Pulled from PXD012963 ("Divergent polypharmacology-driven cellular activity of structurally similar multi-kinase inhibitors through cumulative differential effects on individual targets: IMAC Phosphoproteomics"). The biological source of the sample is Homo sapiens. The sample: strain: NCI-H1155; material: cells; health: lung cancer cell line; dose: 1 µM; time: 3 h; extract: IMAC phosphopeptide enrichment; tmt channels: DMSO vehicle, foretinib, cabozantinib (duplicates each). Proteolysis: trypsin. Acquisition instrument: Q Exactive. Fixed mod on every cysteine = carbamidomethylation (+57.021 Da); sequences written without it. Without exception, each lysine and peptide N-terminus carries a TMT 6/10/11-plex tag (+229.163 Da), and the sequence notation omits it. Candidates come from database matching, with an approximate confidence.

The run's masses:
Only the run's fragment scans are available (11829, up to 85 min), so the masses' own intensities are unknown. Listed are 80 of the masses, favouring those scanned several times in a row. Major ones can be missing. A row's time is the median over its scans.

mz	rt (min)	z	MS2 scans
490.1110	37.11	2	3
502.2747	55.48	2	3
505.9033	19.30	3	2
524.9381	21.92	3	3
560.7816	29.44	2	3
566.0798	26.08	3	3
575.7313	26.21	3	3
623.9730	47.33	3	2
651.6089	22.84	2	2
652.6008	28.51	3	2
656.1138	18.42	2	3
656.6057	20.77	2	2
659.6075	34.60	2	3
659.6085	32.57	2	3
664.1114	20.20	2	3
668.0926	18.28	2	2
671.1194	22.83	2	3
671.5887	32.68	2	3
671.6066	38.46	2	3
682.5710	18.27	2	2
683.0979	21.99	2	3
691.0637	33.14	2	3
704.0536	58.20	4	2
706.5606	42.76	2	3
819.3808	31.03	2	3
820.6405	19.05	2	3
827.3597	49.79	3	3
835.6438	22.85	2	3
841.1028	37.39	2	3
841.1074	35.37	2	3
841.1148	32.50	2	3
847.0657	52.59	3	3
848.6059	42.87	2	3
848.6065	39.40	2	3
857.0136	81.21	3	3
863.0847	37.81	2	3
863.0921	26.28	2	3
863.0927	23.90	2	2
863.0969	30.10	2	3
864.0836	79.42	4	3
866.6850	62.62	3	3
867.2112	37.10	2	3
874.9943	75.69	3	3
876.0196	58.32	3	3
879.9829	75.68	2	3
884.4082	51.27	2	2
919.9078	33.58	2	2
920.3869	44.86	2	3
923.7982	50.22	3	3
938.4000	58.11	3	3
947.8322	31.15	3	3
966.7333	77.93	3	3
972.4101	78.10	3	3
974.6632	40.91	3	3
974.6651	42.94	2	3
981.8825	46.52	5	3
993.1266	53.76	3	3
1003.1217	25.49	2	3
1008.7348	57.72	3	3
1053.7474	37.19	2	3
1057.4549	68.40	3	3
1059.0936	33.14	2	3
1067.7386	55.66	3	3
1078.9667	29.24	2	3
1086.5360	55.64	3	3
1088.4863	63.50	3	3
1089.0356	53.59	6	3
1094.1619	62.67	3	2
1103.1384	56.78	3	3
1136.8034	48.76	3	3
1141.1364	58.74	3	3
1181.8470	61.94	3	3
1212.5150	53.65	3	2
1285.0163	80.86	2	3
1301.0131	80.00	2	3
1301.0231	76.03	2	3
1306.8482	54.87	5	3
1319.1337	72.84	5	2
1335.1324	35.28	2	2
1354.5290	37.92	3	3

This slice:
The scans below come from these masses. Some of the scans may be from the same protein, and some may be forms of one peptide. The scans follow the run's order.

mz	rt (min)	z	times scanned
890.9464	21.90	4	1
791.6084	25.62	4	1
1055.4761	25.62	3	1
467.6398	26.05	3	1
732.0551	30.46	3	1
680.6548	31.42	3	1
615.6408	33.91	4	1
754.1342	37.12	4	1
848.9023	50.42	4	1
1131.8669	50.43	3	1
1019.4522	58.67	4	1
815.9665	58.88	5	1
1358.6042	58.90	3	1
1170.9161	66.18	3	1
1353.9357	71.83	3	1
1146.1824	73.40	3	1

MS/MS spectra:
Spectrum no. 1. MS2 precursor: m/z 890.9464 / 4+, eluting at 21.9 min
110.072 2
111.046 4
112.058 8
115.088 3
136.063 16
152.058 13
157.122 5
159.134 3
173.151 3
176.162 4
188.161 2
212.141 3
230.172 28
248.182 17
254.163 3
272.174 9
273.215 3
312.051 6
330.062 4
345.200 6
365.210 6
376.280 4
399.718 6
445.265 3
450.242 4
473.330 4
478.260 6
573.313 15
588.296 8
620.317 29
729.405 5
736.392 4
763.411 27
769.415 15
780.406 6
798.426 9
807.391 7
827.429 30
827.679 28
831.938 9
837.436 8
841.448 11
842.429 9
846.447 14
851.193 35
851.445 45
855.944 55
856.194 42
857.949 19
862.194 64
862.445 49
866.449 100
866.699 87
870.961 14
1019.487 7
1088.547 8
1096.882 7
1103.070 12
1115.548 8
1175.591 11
Fragment annotation: 272.174 y(2), 798.426 y(7), 399.718 y(7)(2+), 450.242 y(8)(2+), 1175.591 y(10), 588.296 y(10)(2+), 807.391 y(14)(2+), 345.200 b(1), 573.313 b(3), 365.210 b(4)(2+), 478.260 b(6)(2+), 254.163 y(2)-18, 620.317 b(9)-98(2+), 866.449 prec-98(4+), 230.172 tag ion, 866.699 prec-98(4+) 13C
Assignment: DLDRPESQS[Phospho]PKRPPEDFETPSGERPR - likely, 65%; DLDRPES[Phospho]QSPKRPPEDFETPSGERPR - long shot, 25%
Localization is not certain.
Source protein: General transcription factor 3C polypeptide 2 (GTF3C2, Q8WUA4)

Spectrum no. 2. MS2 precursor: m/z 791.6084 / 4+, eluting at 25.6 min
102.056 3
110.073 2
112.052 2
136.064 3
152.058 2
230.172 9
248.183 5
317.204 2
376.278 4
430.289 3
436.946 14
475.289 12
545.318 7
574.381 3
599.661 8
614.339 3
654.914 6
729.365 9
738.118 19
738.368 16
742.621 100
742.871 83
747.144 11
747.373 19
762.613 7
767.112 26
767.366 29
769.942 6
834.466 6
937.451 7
Fragment annotation: 376.278 y(1), 654.914 y(6)(2+), 436.946 y(6)(3+), 475.289 y(7)(3+), 769.942 y(8)(2+), 834.466 y(9)(2+), 599.661 y(10)(3+), 317.204 b(1), 430.289 b(2), 545.318 b(3), 614.339 b(4)-98, 729.365 b(5)-98, 767.112 prec-98(4+), 102.056 E immonium, 230.172 tag ion, 767.366 prec-98(4+) 13C
Assignment: SLDS[Phospho]DES[Phospho]EDEEDDYQQKRK - near certain, 99%
Source protein: 28 kDa heat- and acid-stable phosphoprotein (PDAP1, Q13442)

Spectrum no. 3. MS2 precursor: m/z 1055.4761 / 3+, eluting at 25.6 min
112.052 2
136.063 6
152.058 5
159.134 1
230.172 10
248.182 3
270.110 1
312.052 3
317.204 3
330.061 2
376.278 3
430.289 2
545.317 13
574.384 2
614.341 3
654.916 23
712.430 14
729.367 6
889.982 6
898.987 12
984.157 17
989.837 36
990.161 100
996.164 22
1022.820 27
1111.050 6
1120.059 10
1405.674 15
Fragment annotation: 376.278 y(1), 654.916 y(6)(2+), 712.430 y(7)(2+), 898.987 y(10)(2+), 317.204 b(1), 430.289 b(2), 545.317 b(3), 889.982 y(10)-18(2+), 1120.059 y(14)-98(2+), 614.341 b(4)-98, 729.367 b(5)-98, 230.172 tag ion
Assignment: SLDS[Phospho]DES[Phospho]EDEEDDYQQKRK picked at isotope +1 - near certain, 99%
Source protein: 28 kDa heat- and acid-stable phosphoprotein (PDAP1, Q13442)

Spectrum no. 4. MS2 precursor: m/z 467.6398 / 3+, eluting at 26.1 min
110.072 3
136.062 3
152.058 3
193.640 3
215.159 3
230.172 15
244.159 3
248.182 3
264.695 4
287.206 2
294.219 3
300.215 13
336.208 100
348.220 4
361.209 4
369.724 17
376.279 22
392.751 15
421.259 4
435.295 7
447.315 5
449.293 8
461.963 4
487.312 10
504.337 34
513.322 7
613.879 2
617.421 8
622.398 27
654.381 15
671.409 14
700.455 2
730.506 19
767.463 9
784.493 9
Fragment annotation: 376.279 y(1), 504.337 y(2), 617.421 y(3), 730.506 y(4), 193.640 b(1)(2+), 671.409 b(4), 336.208 b(4)(2+), 784.493 b(5), 392.751 b(5)(2+), 449.293 b(6)(2+), 513.322 b(7)(2+), 487.312 y(2)-17, 244.159 y(2)-17(2+), 654.381 b(4)-17, 767.463 b(5)-17, 461.963 prec-17(3+), 230.172 tag ion
Assignment: RAVDLIQK - likely, 80%

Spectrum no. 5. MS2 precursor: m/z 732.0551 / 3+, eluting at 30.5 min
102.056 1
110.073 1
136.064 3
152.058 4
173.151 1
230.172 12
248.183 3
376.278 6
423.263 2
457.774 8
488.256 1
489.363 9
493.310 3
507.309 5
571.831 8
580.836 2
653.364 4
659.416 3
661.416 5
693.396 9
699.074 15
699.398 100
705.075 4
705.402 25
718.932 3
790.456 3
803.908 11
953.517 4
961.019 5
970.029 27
Fragment annotation: 376.278 y(1), 489.363 y(2), 661.416 y(4), 790.456 y(5), 953.517 y(6), 488.256 b(2), 423.263 b(3)(2+), 457.774 b(4)-98(2+), 507.309 b(5)-98(2+), 571.831 b(6)-98(2+), 653.364 b(7)-98(2+), 803.908 b(10)-98(2+), 102.056 E immonium, 230.172 tag ion
Assignment: EEKS[Phospho]VEYEGDLK picked at isotope +1 - near certain, 99%
Source protein: TP53-binding protein 1 (TP53BP1, Q12888)

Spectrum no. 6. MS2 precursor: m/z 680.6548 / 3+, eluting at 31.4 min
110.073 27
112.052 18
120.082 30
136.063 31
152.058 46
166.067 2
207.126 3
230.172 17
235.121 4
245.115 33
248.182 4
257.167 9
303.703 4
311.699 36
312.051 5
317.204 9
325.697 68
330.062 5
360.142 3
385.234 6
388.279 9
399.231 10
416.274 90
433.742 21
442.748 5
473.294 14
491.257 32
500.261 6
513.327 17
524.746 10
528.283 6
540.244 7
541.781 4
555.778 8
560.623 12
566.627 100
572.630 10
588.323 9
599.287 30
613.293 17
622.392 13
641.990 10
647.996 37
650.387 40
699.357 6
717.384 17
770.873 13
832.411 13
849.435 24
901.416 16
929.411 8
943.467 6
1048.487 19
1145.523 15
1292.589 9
Fragment annotation: 245.115 y(2), 360.142 y(3), 317.204 b(1), 416.274 b(2), 513.327 b(3), 650.387 b(4), 325.697 b(4)(2+), 399.231 b(5)(2+), 540.244 b(7)(2+), 943.467 y(6)-18, 1145.523 y(8)-98, 1292.589 y(9)-98, 433.742 b(6)-98(2+), 491.257 b(7)-98(2+), 555.778 b(8)-98(2+), 613.293 b(9)-98(2+), 849.435 b(11)-98(2+), 388.279 a(2), 622.392 a(4), 647.996 prec-98(3+), 207.126 int PH-28, 235.121 int PH, 473.294 int DK, 588.323 int DKD, 110.073 H immonium, 120.082 F immonium, 230.172 tag ion
Assignment: SVPHFS[Phospho]DEDKDPE - near certain, 99%
Source protein: Neuroendocrine protein 7B2 (SCG5, P05408)

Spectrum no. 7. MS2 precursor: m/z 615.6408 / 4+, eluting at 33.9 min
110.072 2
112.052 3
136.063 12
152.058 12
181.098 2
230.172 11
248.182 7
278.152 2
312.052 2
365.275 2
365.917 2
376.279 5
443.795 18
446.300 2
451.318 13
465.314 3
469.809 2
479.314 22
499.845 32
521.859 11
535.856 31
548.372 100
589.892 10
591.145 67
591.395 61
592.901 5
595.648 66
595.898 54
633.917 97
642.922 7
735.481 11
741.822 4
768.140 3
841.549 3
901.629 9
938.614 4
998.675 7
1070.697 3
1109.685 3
Fragment annotation: 376.279 y(1), 901.629 y(4), 451.318 y(4)(2+), 998.675 y(5), 499.845 y(5)(2+), 548.372 y(6)(2+), 365.917 y(6)(3+), 443.795 b(4)(2+), 479.314 b(5)(2+), 1070.697 b(6), 535.856 b(6)(2+), 589.892 y(7)-98(2+), 633.917 b(8)-98(2+), 591.145 prec-98(4+), 230.172 tag ion, 591.395 prec-98(4+) 13C
Assignment: GKLEAIIT[Phospho]PPPAKK - near certain, 99%
Source protein: Core histone macro-H2A.1 (MACROH2A1, O75367)

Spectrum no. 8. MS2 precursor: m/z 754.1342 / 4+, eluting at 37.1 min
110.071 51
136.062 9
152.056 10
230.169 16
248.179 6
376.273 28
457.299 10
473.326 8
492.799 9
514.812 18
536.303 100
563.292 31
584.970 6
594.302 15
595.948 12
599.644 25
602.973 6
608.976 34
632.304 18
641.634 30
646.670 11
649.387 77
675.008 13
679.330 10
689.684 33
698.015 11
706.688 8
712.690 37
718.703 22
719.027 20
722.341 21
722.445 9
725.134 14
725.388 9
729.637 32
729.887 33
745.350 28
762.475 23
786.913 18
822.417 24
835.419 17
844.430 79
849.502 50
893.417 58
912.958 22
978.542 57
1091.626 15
Fragment annotation: 376.273 y(1), 536.303 y(2), 649.387 y(3), 762.475 y(4), 849.502 y(5), 978.542 y(6), 1091.626 y(7), 893.417 b(11)(2+), 595.948 b(11)(3+), 641.634 b(12)(3+), 679.330 b(13)(3+), 722.341 b(14)(3+), 457.299 b(4)-98(2+), 514.812 b(5)-98(2+), 786.913 b(10)-98(2+), 844.430 b(11)-98(2+), 912.958 b(12)-98(2+), 729.637 prec-98(4+), 110.071 H immonium, 230.169 tag ion, 729.887 prec-98(4+) 13C
Assignment: RKTS[Phospho]DANETEDHLESLICK - likely, 80%; RKT[Phospho]SDANETEDHLESLICK - long shot, 15%
Localization is not certain.
Source protein: Nuclear cap-binding protein subunit 1 (NCBP1, Q09161)

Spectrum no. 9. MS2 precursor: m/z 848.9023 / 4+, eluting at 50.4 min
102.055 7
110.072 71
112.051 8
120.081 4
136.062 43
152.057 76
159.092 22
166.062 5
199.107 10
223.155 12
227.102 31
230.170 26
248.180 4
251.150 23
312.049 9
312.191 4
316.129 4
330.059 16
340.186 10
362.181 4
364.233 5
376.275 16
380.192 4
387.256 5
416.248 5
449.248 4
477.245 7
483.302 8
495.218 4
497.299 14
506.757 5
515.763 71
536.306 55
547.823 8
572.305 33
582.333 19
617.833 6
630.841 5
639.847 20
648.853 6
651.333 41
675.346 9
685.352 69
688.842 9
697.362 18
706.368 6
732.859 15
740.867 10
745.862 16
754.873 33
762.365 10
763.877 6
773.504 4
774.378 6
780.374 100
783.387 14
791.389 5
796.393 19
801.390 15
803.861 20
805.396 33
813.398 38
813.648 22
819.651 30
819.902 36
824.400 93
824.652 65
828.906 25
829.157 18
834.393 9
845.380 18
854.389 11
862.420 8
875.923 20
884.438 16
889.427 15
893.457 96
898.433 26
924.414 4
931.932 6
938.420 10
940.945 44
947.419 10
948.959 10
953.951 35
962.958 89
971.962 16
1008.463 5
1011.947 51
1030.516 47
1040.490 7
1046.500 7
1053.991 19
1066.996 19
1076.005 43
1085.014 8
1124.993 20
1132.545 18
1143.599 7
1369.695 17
Fragment annotation: 376.275 y(1), 536.306 y(2), 651.333 y(3), 780.374 y(4), 893.457 y(5), 1030.516 y(6), 515.763 y(6)(2+), 1143.599 y(7), 572.305 y(7)(2+), 1369.695 y(9), 685.352 y(9)(2+), 1008.463 y(14)(2+), 416.248 b(1), 773.504 b(2), 387.256 b(2)(2+), 497.299 b(4)(2+), 547.823 b(5)(2+), 688.842 b(7)(2+), 803.861 b(9)(2+), 854.389 b(10)(2+), 947.419 b(11)(2+), 1011.947 b(12)(2+), 1124.993 b(14)(2+), 762.365 y(4)-18, 506.757 y(6)-18(2+), 740.867 y(10)-18(2+), 834.393 y(11)-17(2+), 884.438 y(12)-18(2+), 582.333 b(6)-98(2+), 639.847 b(7)-98(2+), 697.362 b(8)-98(2+), 754.873 b(9)-98(2+), 805.396 b(10)-98(2+), 845.380 b(10)-18(2+), 898.433 b(11)-98(2+), 938.420 b(11)-18(2+), 962.958 b(12)-98(2+), 1076.005 b(14)-98(2+), 1132.545 b(15)-98(2+), 199.107 int EP-28, 223.155 int IH-28, 227.102 int EP, 251.150 int IH, 316.129 int WE, 340.186 int PEI, 362.181 int EIH-18, 364.233 int IHL, 380.192 int EIH, 477.245 int PEIH, 495.218 int HLED, 102.055 E immonium, 110.072 H immonium, 159.092 W immonium, 230.170 tag ion
Assignment: WKGYTS[Phospho]DDDTWEPEIHLEDCK picked at isotope +1 - very likely, 90%; WKGYT[Phospho]SDDDTWEPEIHLEDCK picked at isotope +1 - long shot, 5%
Localization is not certain.
Source protein: M-phase phosphoprotein 8 (MPHOSPH8, Q99549)

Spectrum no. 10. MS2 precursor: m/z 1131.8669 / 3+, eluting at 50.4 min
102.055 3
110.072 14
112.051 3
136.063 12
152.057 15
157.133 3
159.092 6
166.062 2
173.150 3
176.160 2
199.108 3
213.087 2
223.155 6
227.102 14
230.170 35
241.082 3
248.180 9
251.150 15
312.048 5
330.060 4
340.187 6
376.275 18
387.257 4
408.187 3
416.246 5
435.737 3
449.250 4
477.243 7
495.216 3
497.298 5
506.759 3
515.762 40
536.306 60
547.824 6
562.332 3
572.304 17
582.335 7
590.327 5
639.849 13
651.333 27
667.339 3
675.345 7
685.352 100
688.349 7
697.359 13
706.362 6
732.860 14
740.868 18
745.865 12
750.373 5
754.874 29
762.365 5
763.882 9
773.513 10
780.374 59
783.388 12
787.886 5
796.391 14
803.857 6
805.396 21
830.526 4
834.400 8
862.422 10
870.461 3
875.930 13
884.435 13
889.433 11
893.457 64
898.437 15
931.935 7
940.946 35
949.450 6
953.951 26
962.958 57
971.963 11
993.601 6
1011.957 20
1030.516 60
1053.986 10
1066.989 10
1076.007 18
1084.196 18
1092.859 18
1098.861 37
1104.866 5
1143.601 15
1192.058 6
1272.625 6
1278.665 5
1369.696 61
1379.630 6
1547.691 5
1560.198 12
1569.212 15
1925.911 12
Fragment annotation: 376.275 y(1), 536.306 y(2), 651.333 y(3), 780.374 y(4), 893.457 y(5), 1030.516 y(6), 515.762 y(6)(2+), 1143.601 y(7), 572.304 y(7)(2+), 1369.696 y(9), 685.352 y(9)(2+), 416.246 b(1), 773.513 b(2), 387.257 b(2)(2+), 830.526 b(3), 497.298 b(4)(2+), 547.824 b(5)(2+), 803.857 b(9)(2+), 762.365 y(4)-18, 506.759 y(6)-18(2+), 740.868 y(10)-18(2+), 834.400 y(11)-17(2+), 884.435 y(12)-18(2+), 582.335 b(6)-98(2+), 639.849 b(7)-98(2+), 697.359 b(8)-98(2+), 754.874 b(9)-98(2+), 805.396 b(10)-98(2+), 898.437 b(11)-98(2+), 962.958 b(12)-98(2+), 1076.007 b(14)-98(2+), 199.108 int EP-28, 223.155 int IH-28, 227.102 int EP, 251.150 int IH, 340.187 int PEI, 477.243 int PEIH, 495.216 int HLED, 590.327 int PEIHL, 102.055 E immonium, 110.072 H immonium, 159.092 W immonium, 230.170 tag ion
Assignment: WKGYTS[Phospho]DDDTWEPEIHLEDCK picked at isotope +2 - very likely, 95%
Source protein: M-phase phosphoprotein 8 (MPHOSPH8, Q99549)

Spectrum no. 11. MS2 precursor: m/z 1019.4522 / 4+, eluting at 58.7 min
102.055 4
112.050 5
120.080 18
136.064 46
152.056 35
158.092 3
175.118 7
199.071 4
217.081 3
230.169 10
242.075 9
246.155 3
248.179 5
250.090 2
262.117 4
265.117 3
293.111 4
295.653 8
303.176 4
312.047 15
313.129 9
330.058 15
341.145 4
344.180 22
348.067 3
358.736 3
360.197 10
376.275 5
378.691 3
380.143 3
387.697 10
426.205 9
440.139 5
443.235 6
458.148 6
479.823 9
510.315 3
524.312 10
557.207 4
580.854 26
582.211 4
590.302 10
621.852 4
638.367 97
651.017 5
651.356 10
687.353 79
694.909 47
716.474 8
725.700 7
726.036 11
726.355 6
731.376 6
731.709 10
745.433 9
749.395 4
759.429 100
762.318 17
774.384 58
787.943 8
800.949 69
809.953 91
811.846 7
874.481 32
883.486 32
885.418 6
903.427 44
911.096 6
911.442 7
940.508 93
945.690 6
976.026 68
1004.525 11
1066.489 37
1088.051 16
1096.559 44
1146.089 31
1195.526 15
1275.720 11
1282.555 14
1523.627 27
Fragment annotation: 175.118 y(1), 246.155 y(2), 303.176 y(3), 360.197 y(4), 358.736 b(2)(2+), 524.312 b(5)(2+), 580.854 b(6)(2+), 1275.720 b(7), 638.367 b(7)(2+), 694.909 b(8)(2+), 759.429 b(9)(2+), 809.953 b(10)(2+), 883.486 b(11)(2+), 940.508 b(12)(2+), 976.026 b(13)(2+), 158.092 y(1)-17, 443.235 y(5)-64, 590.302 y(6)-64, 687.353 y(7)-64, 800.949 b(10)-18(2+), 874.481 b(11)-18(2+), 1096.559 b(16)-98(2+), 1146.089 b(17)-98(2+), 199.071 int SE-18, 217.081 int SE, 262.117 int FN, 265.117 int EY-28, 293.111 int EY, 344.180 int LET, 380.143 int SEY, 102.055 E immonium, 120.080 F immonium, 230.169 tag ion
Assignment: EKPSFIDLETFNAGS[Phospho]DVGSDSEYES[Phospho]PFM[Oxidation]GGAR picked at isotope +1 - toss-up, 40%; EKPSFIDLETFNAGSDVGSDSEY[Phospho]ES[Phospho]PFM[Oxidation]GGAR picked at isotope +1 - long shot, 25%; EKPSFIDLETFNAGS[Phospho]DVGSDS[Phospho]EYESPFM[Oxidation]GGAR picked at isotope +1 - long shot, 5%; EKPSFIDLETFNAGSDVGSDS[Phospho]EYES[Phospho]PFM[Oxidation]GGAR picked at isotope +1 - long shot, 5%
Localization is not certain.
Source protein: Zinc transporter ZIP3 (SLC39A3, Q9BRY0), if the peptide is right

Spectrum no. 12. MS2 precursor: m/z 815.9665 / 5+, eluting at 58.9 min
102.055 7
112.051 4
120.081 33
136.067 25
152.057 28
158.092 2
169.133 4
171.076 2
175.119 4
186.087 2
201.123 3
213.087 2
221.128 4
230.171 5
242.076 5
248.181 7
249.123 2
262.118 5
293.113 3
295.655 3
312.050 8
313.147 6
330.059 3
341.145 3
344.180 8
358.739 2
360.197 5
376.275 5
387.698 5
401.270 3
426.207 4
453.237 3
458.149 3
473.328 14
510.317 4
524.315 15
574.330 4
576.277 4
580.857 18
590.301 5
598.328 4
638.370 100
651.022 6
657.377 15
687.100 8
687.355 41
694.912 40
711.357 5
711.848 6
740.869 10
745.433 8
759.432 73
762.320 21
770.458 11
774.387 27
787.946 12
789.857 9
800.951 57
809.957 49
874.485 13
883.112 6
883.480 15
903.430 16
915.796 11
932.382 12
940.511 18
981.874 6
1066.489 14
Fragment annotation: 175.119 y(1), 360.197 y(4), 358.739 b(2)(2+), 524.315 b(5)(2+), 580.857 b(6)(2+), 638.370 b(7)(2+), 694.912 b(8)(2+), 759.432 b(9)(2+), 809.957 b(10)(2+), 940.511 b(12)(2+), 158.092 y(1)-17, 590.301 y(6)-64, 687.355 y(7)-64, 800.951 b(10)-18(2+), 874.485 b(11)-18(2+), 186.087 int NA, 221.128 int TF-28, 249.123 int TF, 262.118 int FN, 344.180 int LET, 102.055 E immonium, 120.081 F immonium, 230.171 tag ion
Assignment: EKPSFIDLETFNAGSDVGSDSEY[Phospho]ES[Phospho]PFM[Oxidation]GGAR picked at isotope +2 - long shot, 35%; EKPSFIDLETFNAGSDVGSDS[Phospho]EYES[Phospho]PFM[Oxidation]GGAR picked at isotope +2 - long shot, 15%; EKPSFIDLETFNAGS[Phospho]DVGSDSEYES[Phospho]PFM[Oxidation]GGAR picked at isotope +2 - long shot, 10%; EKPSFIDLETFNAGSDVGS[Phospho]DSEYES[Phospho]PFM[Oxidation]GGAR picked at isotope +2 - long shot, 10%
Localization is not certain.
Source protein: Zinc transporter ZIP3 (SLC39A3, Q9BRY0), if the peptide is right

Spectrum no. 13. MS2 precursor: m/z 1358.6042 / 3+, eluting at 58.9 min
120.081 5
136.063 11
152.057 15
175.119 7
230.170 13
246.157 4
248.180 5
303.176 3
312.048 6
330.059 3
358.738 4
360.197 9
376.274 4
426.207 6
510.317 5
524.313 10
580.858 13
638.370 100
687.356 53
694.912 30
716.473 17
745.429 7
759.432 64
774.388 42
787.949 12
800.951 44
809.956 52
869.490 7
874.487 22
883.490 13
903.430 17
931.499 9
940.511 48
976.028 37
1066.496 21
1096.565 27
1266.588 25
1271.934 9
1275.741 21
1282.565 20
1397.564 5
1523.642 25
Fragment annotation: 175.119 y(1), 246.157 y(2), 303.176 y(3), 360.197 y(4), 716.473 b(2), 358.738 b(2)(2+), 524.313 b(5)(2+), 580.858 b(6)(2+), 1275.741 b(7), 638.370 b(7)(2+), 694.912 b(8)(2+), 759.432 b(9)(2+), 809.956 b(10)(2+), 883.490 b(11)(2+), 940.511 b(12)(2+), 976.028 b(13)(2+), 687.356 y(7)-64, 800.951 b(10)-18(2+), 874.487 b(11)-18(2+), 931.499 b(12)-18(2+), 1096.565 b(16)-98(2+), 120.081 F immonium, 230.170 tag ion
Assignment: EKPSFIDLETFNAGS[Phospho]DVGSDSEYES[Phospho]PFM[Oxidation]GGAR - toss-up, 45%; EKPSFIDLETFNAGS[Phospho]DVGSDS[Phospho]EYESPFM[Oxidation]GGAR - long shot, 10%; EKPSFIDLETFNAGSDVGSDS[Phospho]EYES[Phospho]PFM[Oxidation]GGAR - long shot, 10%; EKPSFIDLETFNAGSDVGS[Phospho]DSEYES[Phospho]PFM[Oxidation]GGAR - long shot, 5%
Localization is not certain.
Source protein: Zinc transporter ZIP3 (SLC39A3, Q9BRY0), if the peptide is right

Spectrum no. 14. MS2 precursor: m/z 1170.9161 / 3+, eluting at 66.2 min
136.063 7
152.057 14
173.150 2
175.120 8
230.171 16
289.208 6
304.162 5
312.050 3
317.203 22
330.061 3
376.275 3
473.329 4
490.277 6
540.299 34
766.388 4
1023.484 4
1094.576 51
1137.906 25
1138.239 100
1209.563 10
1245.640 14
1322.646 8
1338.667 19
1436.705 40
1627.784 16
Fragment annotation: 175.120 y(1), 490.277 y(4), 766.388 y(6), 1023.484 y(8), 1209.563 y(10), 1322.646 y(11), 1094.576 y(16)(2+), 1245.640 y(20)(2+), 1338.667 y(22)(2+), 1436.705 y(24)(2+), 317.203 b(1), 540.299 b(4)-98, 289.208 a(1), 1137.906 prec-98(3+), 230.171 tag ion, 1138.239 prec-98(3+) 13C
Assignment: SPGS[Phospho]PVGEGTGSPPKWQIGEQEFEALMR picked at isotope +1 - very likely, 90%
Source protein: Alpha-adducin (ADD1, P35611)

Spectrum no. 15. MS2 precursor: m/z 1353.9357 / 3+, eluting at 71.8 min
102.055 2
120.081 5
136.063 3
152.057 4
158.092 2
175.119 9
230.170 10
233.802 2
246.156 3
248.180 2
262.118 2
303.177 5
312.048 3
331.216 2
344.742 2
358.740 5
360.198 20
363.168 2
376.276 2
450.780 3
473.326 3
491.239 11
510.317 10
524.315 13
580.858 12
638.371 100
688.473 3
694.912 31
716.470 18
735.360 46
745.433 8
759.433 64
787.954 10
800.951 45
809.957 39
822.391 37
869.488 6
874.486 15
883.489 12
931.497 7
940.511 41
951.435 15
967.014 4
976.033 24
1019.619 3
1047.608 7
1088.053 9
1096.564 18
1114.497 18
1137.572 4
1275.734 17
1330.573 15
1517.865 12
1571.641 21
Fragment annotation: 175.119 y(1), 246.156 y(2), 303.177 y(3), 360.198 y(4), 491.239 y(5), 735.360 y(7), 822.391 y(8), 951.435 y(9), 1114.497 y(10), 1330.573 y(12), 716.470 b(2), 358.740 b(2)(2+), 450.780 b(4)(2+), 524.315 b(5)(2+), 580.858 b(6)(2+), 1275.734 b(7), 638.371 b(7)(2+), 694.912 b(8)(2+), 1517.865 b(9), 759.433 b(9)(2+), 809.957 b(10)(2+), 883.489 b(11)(2+), 940.511 b(12)(2+), 976.033 b(13)(2+), 158.092 y(1)-17, 1571.641 y(15)-98, 800.951 b(10)-18(2+), 874.486 b(11)-18(2+), 1096.564 b(16)-98(2+), 331.216 a(1), 688.473 a(2), 262.118 int FN, 363.168 int TFN, 102.055 E immonium, 120.081 F immonium, 230.170 tag ion
Assignment: EKPSFIDLETFNAGS[Phospho]DVGS[Phospho]DSEYESPFMGGAR picked at isotope +2 - very likely, 95%
Source protein: Zinc transporter ZIP3 (SLC39A3, Q9BRY0)

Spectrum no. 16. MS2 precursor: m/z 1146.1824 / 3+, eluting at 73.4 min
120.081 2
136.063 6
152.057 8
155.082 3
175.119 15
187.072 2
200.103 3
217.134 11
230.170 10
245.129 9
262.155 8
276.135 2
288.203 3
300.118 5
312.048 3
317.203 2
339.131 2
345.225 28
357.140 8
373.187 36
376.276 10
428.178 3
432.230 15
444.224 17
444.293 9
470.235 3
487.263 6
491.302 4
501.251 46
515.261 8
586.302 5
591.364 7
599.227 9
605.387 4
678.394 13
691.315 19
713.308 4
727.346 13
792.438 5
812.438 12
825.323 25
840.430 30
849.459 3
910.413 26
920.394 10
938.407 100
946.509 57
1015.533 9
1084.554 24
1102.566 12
Fragment annotation: 175.119 y(1), 288.203 y(2), 345.225 y(3), 444.293 y(4), 591.364 y(5), 678.394 y(6), 792.438 y(7), 849.459 y(8), 946.509 y(9), 317.203 b(1), 432.230 b(2), 599.227 b(3), 825.323 b(5), 938.407 b(6), 1015.533 y(10)-98, 1102.566 y(11)-98, 501.251 b(3)-98, 727.346 b(5)-98, 840.430 b(6)-98, 920.394 b(6)-18, 1084.554 b(8)-98, 910.413 a(6), 155.082 int GP, 187.072 int DA, 200.103 int QA, 217.134 int PF-28, 245.129 int PF, 276.135 int FQ, 300.118 int PSD, 357.140 int GPSD, 373.187 int PFQ, 444.224 int PFQA, 515.261 int PFQAA, 586.302 int PFQAAA, 120.081 F immonium, 230.170 tag ion
Assignment: SDS[Phospho]PEIPFQAAAGPSDGLDASS[Phospho]PGNSFVGLR picked at isotope +1 - very likely, 95%
Source protein: TP53-binding protein 1 (TP53BP1, Q12888)

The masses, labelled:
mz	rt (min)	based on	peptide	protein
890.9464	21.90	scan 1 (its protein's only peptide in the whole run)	DLDRPESQS[Phospho]PKRPPEDFETPSGERPR (site uncertain)	GTF3C2 (rests on one peptide)
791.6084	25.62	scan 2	SLDS[Phospho]DES[Phospho]EDEEDDYQQKRK	PDAP1
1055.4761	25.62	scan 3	SLDS[Phospho]DES[Phospho]EDEEDDYQQKRK picked at isotope +1	PDAP1
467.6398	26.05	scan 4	RAVDLIQK (uncertain)	-
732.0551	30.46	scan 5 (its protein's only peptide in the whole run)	EEKS[Phospho]VEYEGDLK picked at isotope +1	TP53BP1 (rests on one peptide)
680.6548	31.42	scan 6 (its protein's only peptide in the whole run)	SVPHFS[Phospho]DEDKDPE	SCG5 (rests on one peptide)
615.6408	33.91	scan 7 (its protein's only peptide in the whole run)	GKLEAIIT[Phospho]PPPAKK	MACROH2A1 (rests on one peptide)
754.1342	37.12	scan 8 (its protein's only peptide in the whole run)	RKTS[Phospho]DANETEDHLESLICK (site uncertain)	NCBP1 (rests on one peptide)
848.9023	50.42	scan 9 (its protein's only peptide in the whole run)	WKGYTS[Phospho]DDDTWEPEIHLEDCK picked at isotope +1 (site uncertain)	MPHOSPH8 (rests on one peptide)
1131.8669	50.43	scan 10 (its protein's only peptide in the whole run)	WKGYTS[Phospho]DDDTWEPEIHLEDCK picked at isotope +2	MPHOSPH8 (rests on one peptide)
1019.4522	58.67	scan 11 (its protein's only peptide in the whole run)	EKPSFIDLETFNAGS[Phospho]DVGSDSEYES[Phospho]PFM[Oxidation]GGAR picked at isotope +1 (only a guess)	SLC39A3, if the peptide is right (rests on one peptide)
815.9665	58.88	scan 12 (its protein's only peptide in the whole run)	EKPSFIDLETFNAGSDVGSDSEY[Phospho]ES[Phospho]PFM[Oxidation]GGAR picked at isotope +2 (only a guess)	SLC39A3, if the peptide is right (rests on one peptide)
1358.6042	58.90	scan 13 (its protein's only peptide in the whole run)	EKPSFIDLETFNAGS[Phospho]DVGSDSEYES[Phospho]PFM[Oxidation]GGAR (only a guess)	SLC39A3, if the peptide is right (rests on one peptide)
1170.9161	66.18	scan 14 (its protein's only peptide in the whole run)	SPGS[Phospho]PVGEGTGSPPKWQIGEQEFEALMR picked at isotope +1	ADD1 (rests on one peptide)
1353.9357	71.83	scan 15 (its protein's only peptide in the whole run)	EKPSFIDLETFNAGS[Phospho]DVGS[Phospho]DSEYESPFMGGAR picked at isotope +2	SLC39A3 (rests on one peptide)
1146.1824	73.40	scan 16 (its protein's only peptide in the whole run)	SDS[Phospho]PEIPFQAAAGPSDGLDASS[Phospho]PGNSFVGLR picked at isotope +1	TP53BP1 (rests on one peptide)

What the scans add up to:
- Scans 5 and 16: 2 peptides of TP53-binding protein 1 (TP53BP1, Q12888). These scans cover residues 806-817 and 1460-1490 of its 1972 residues.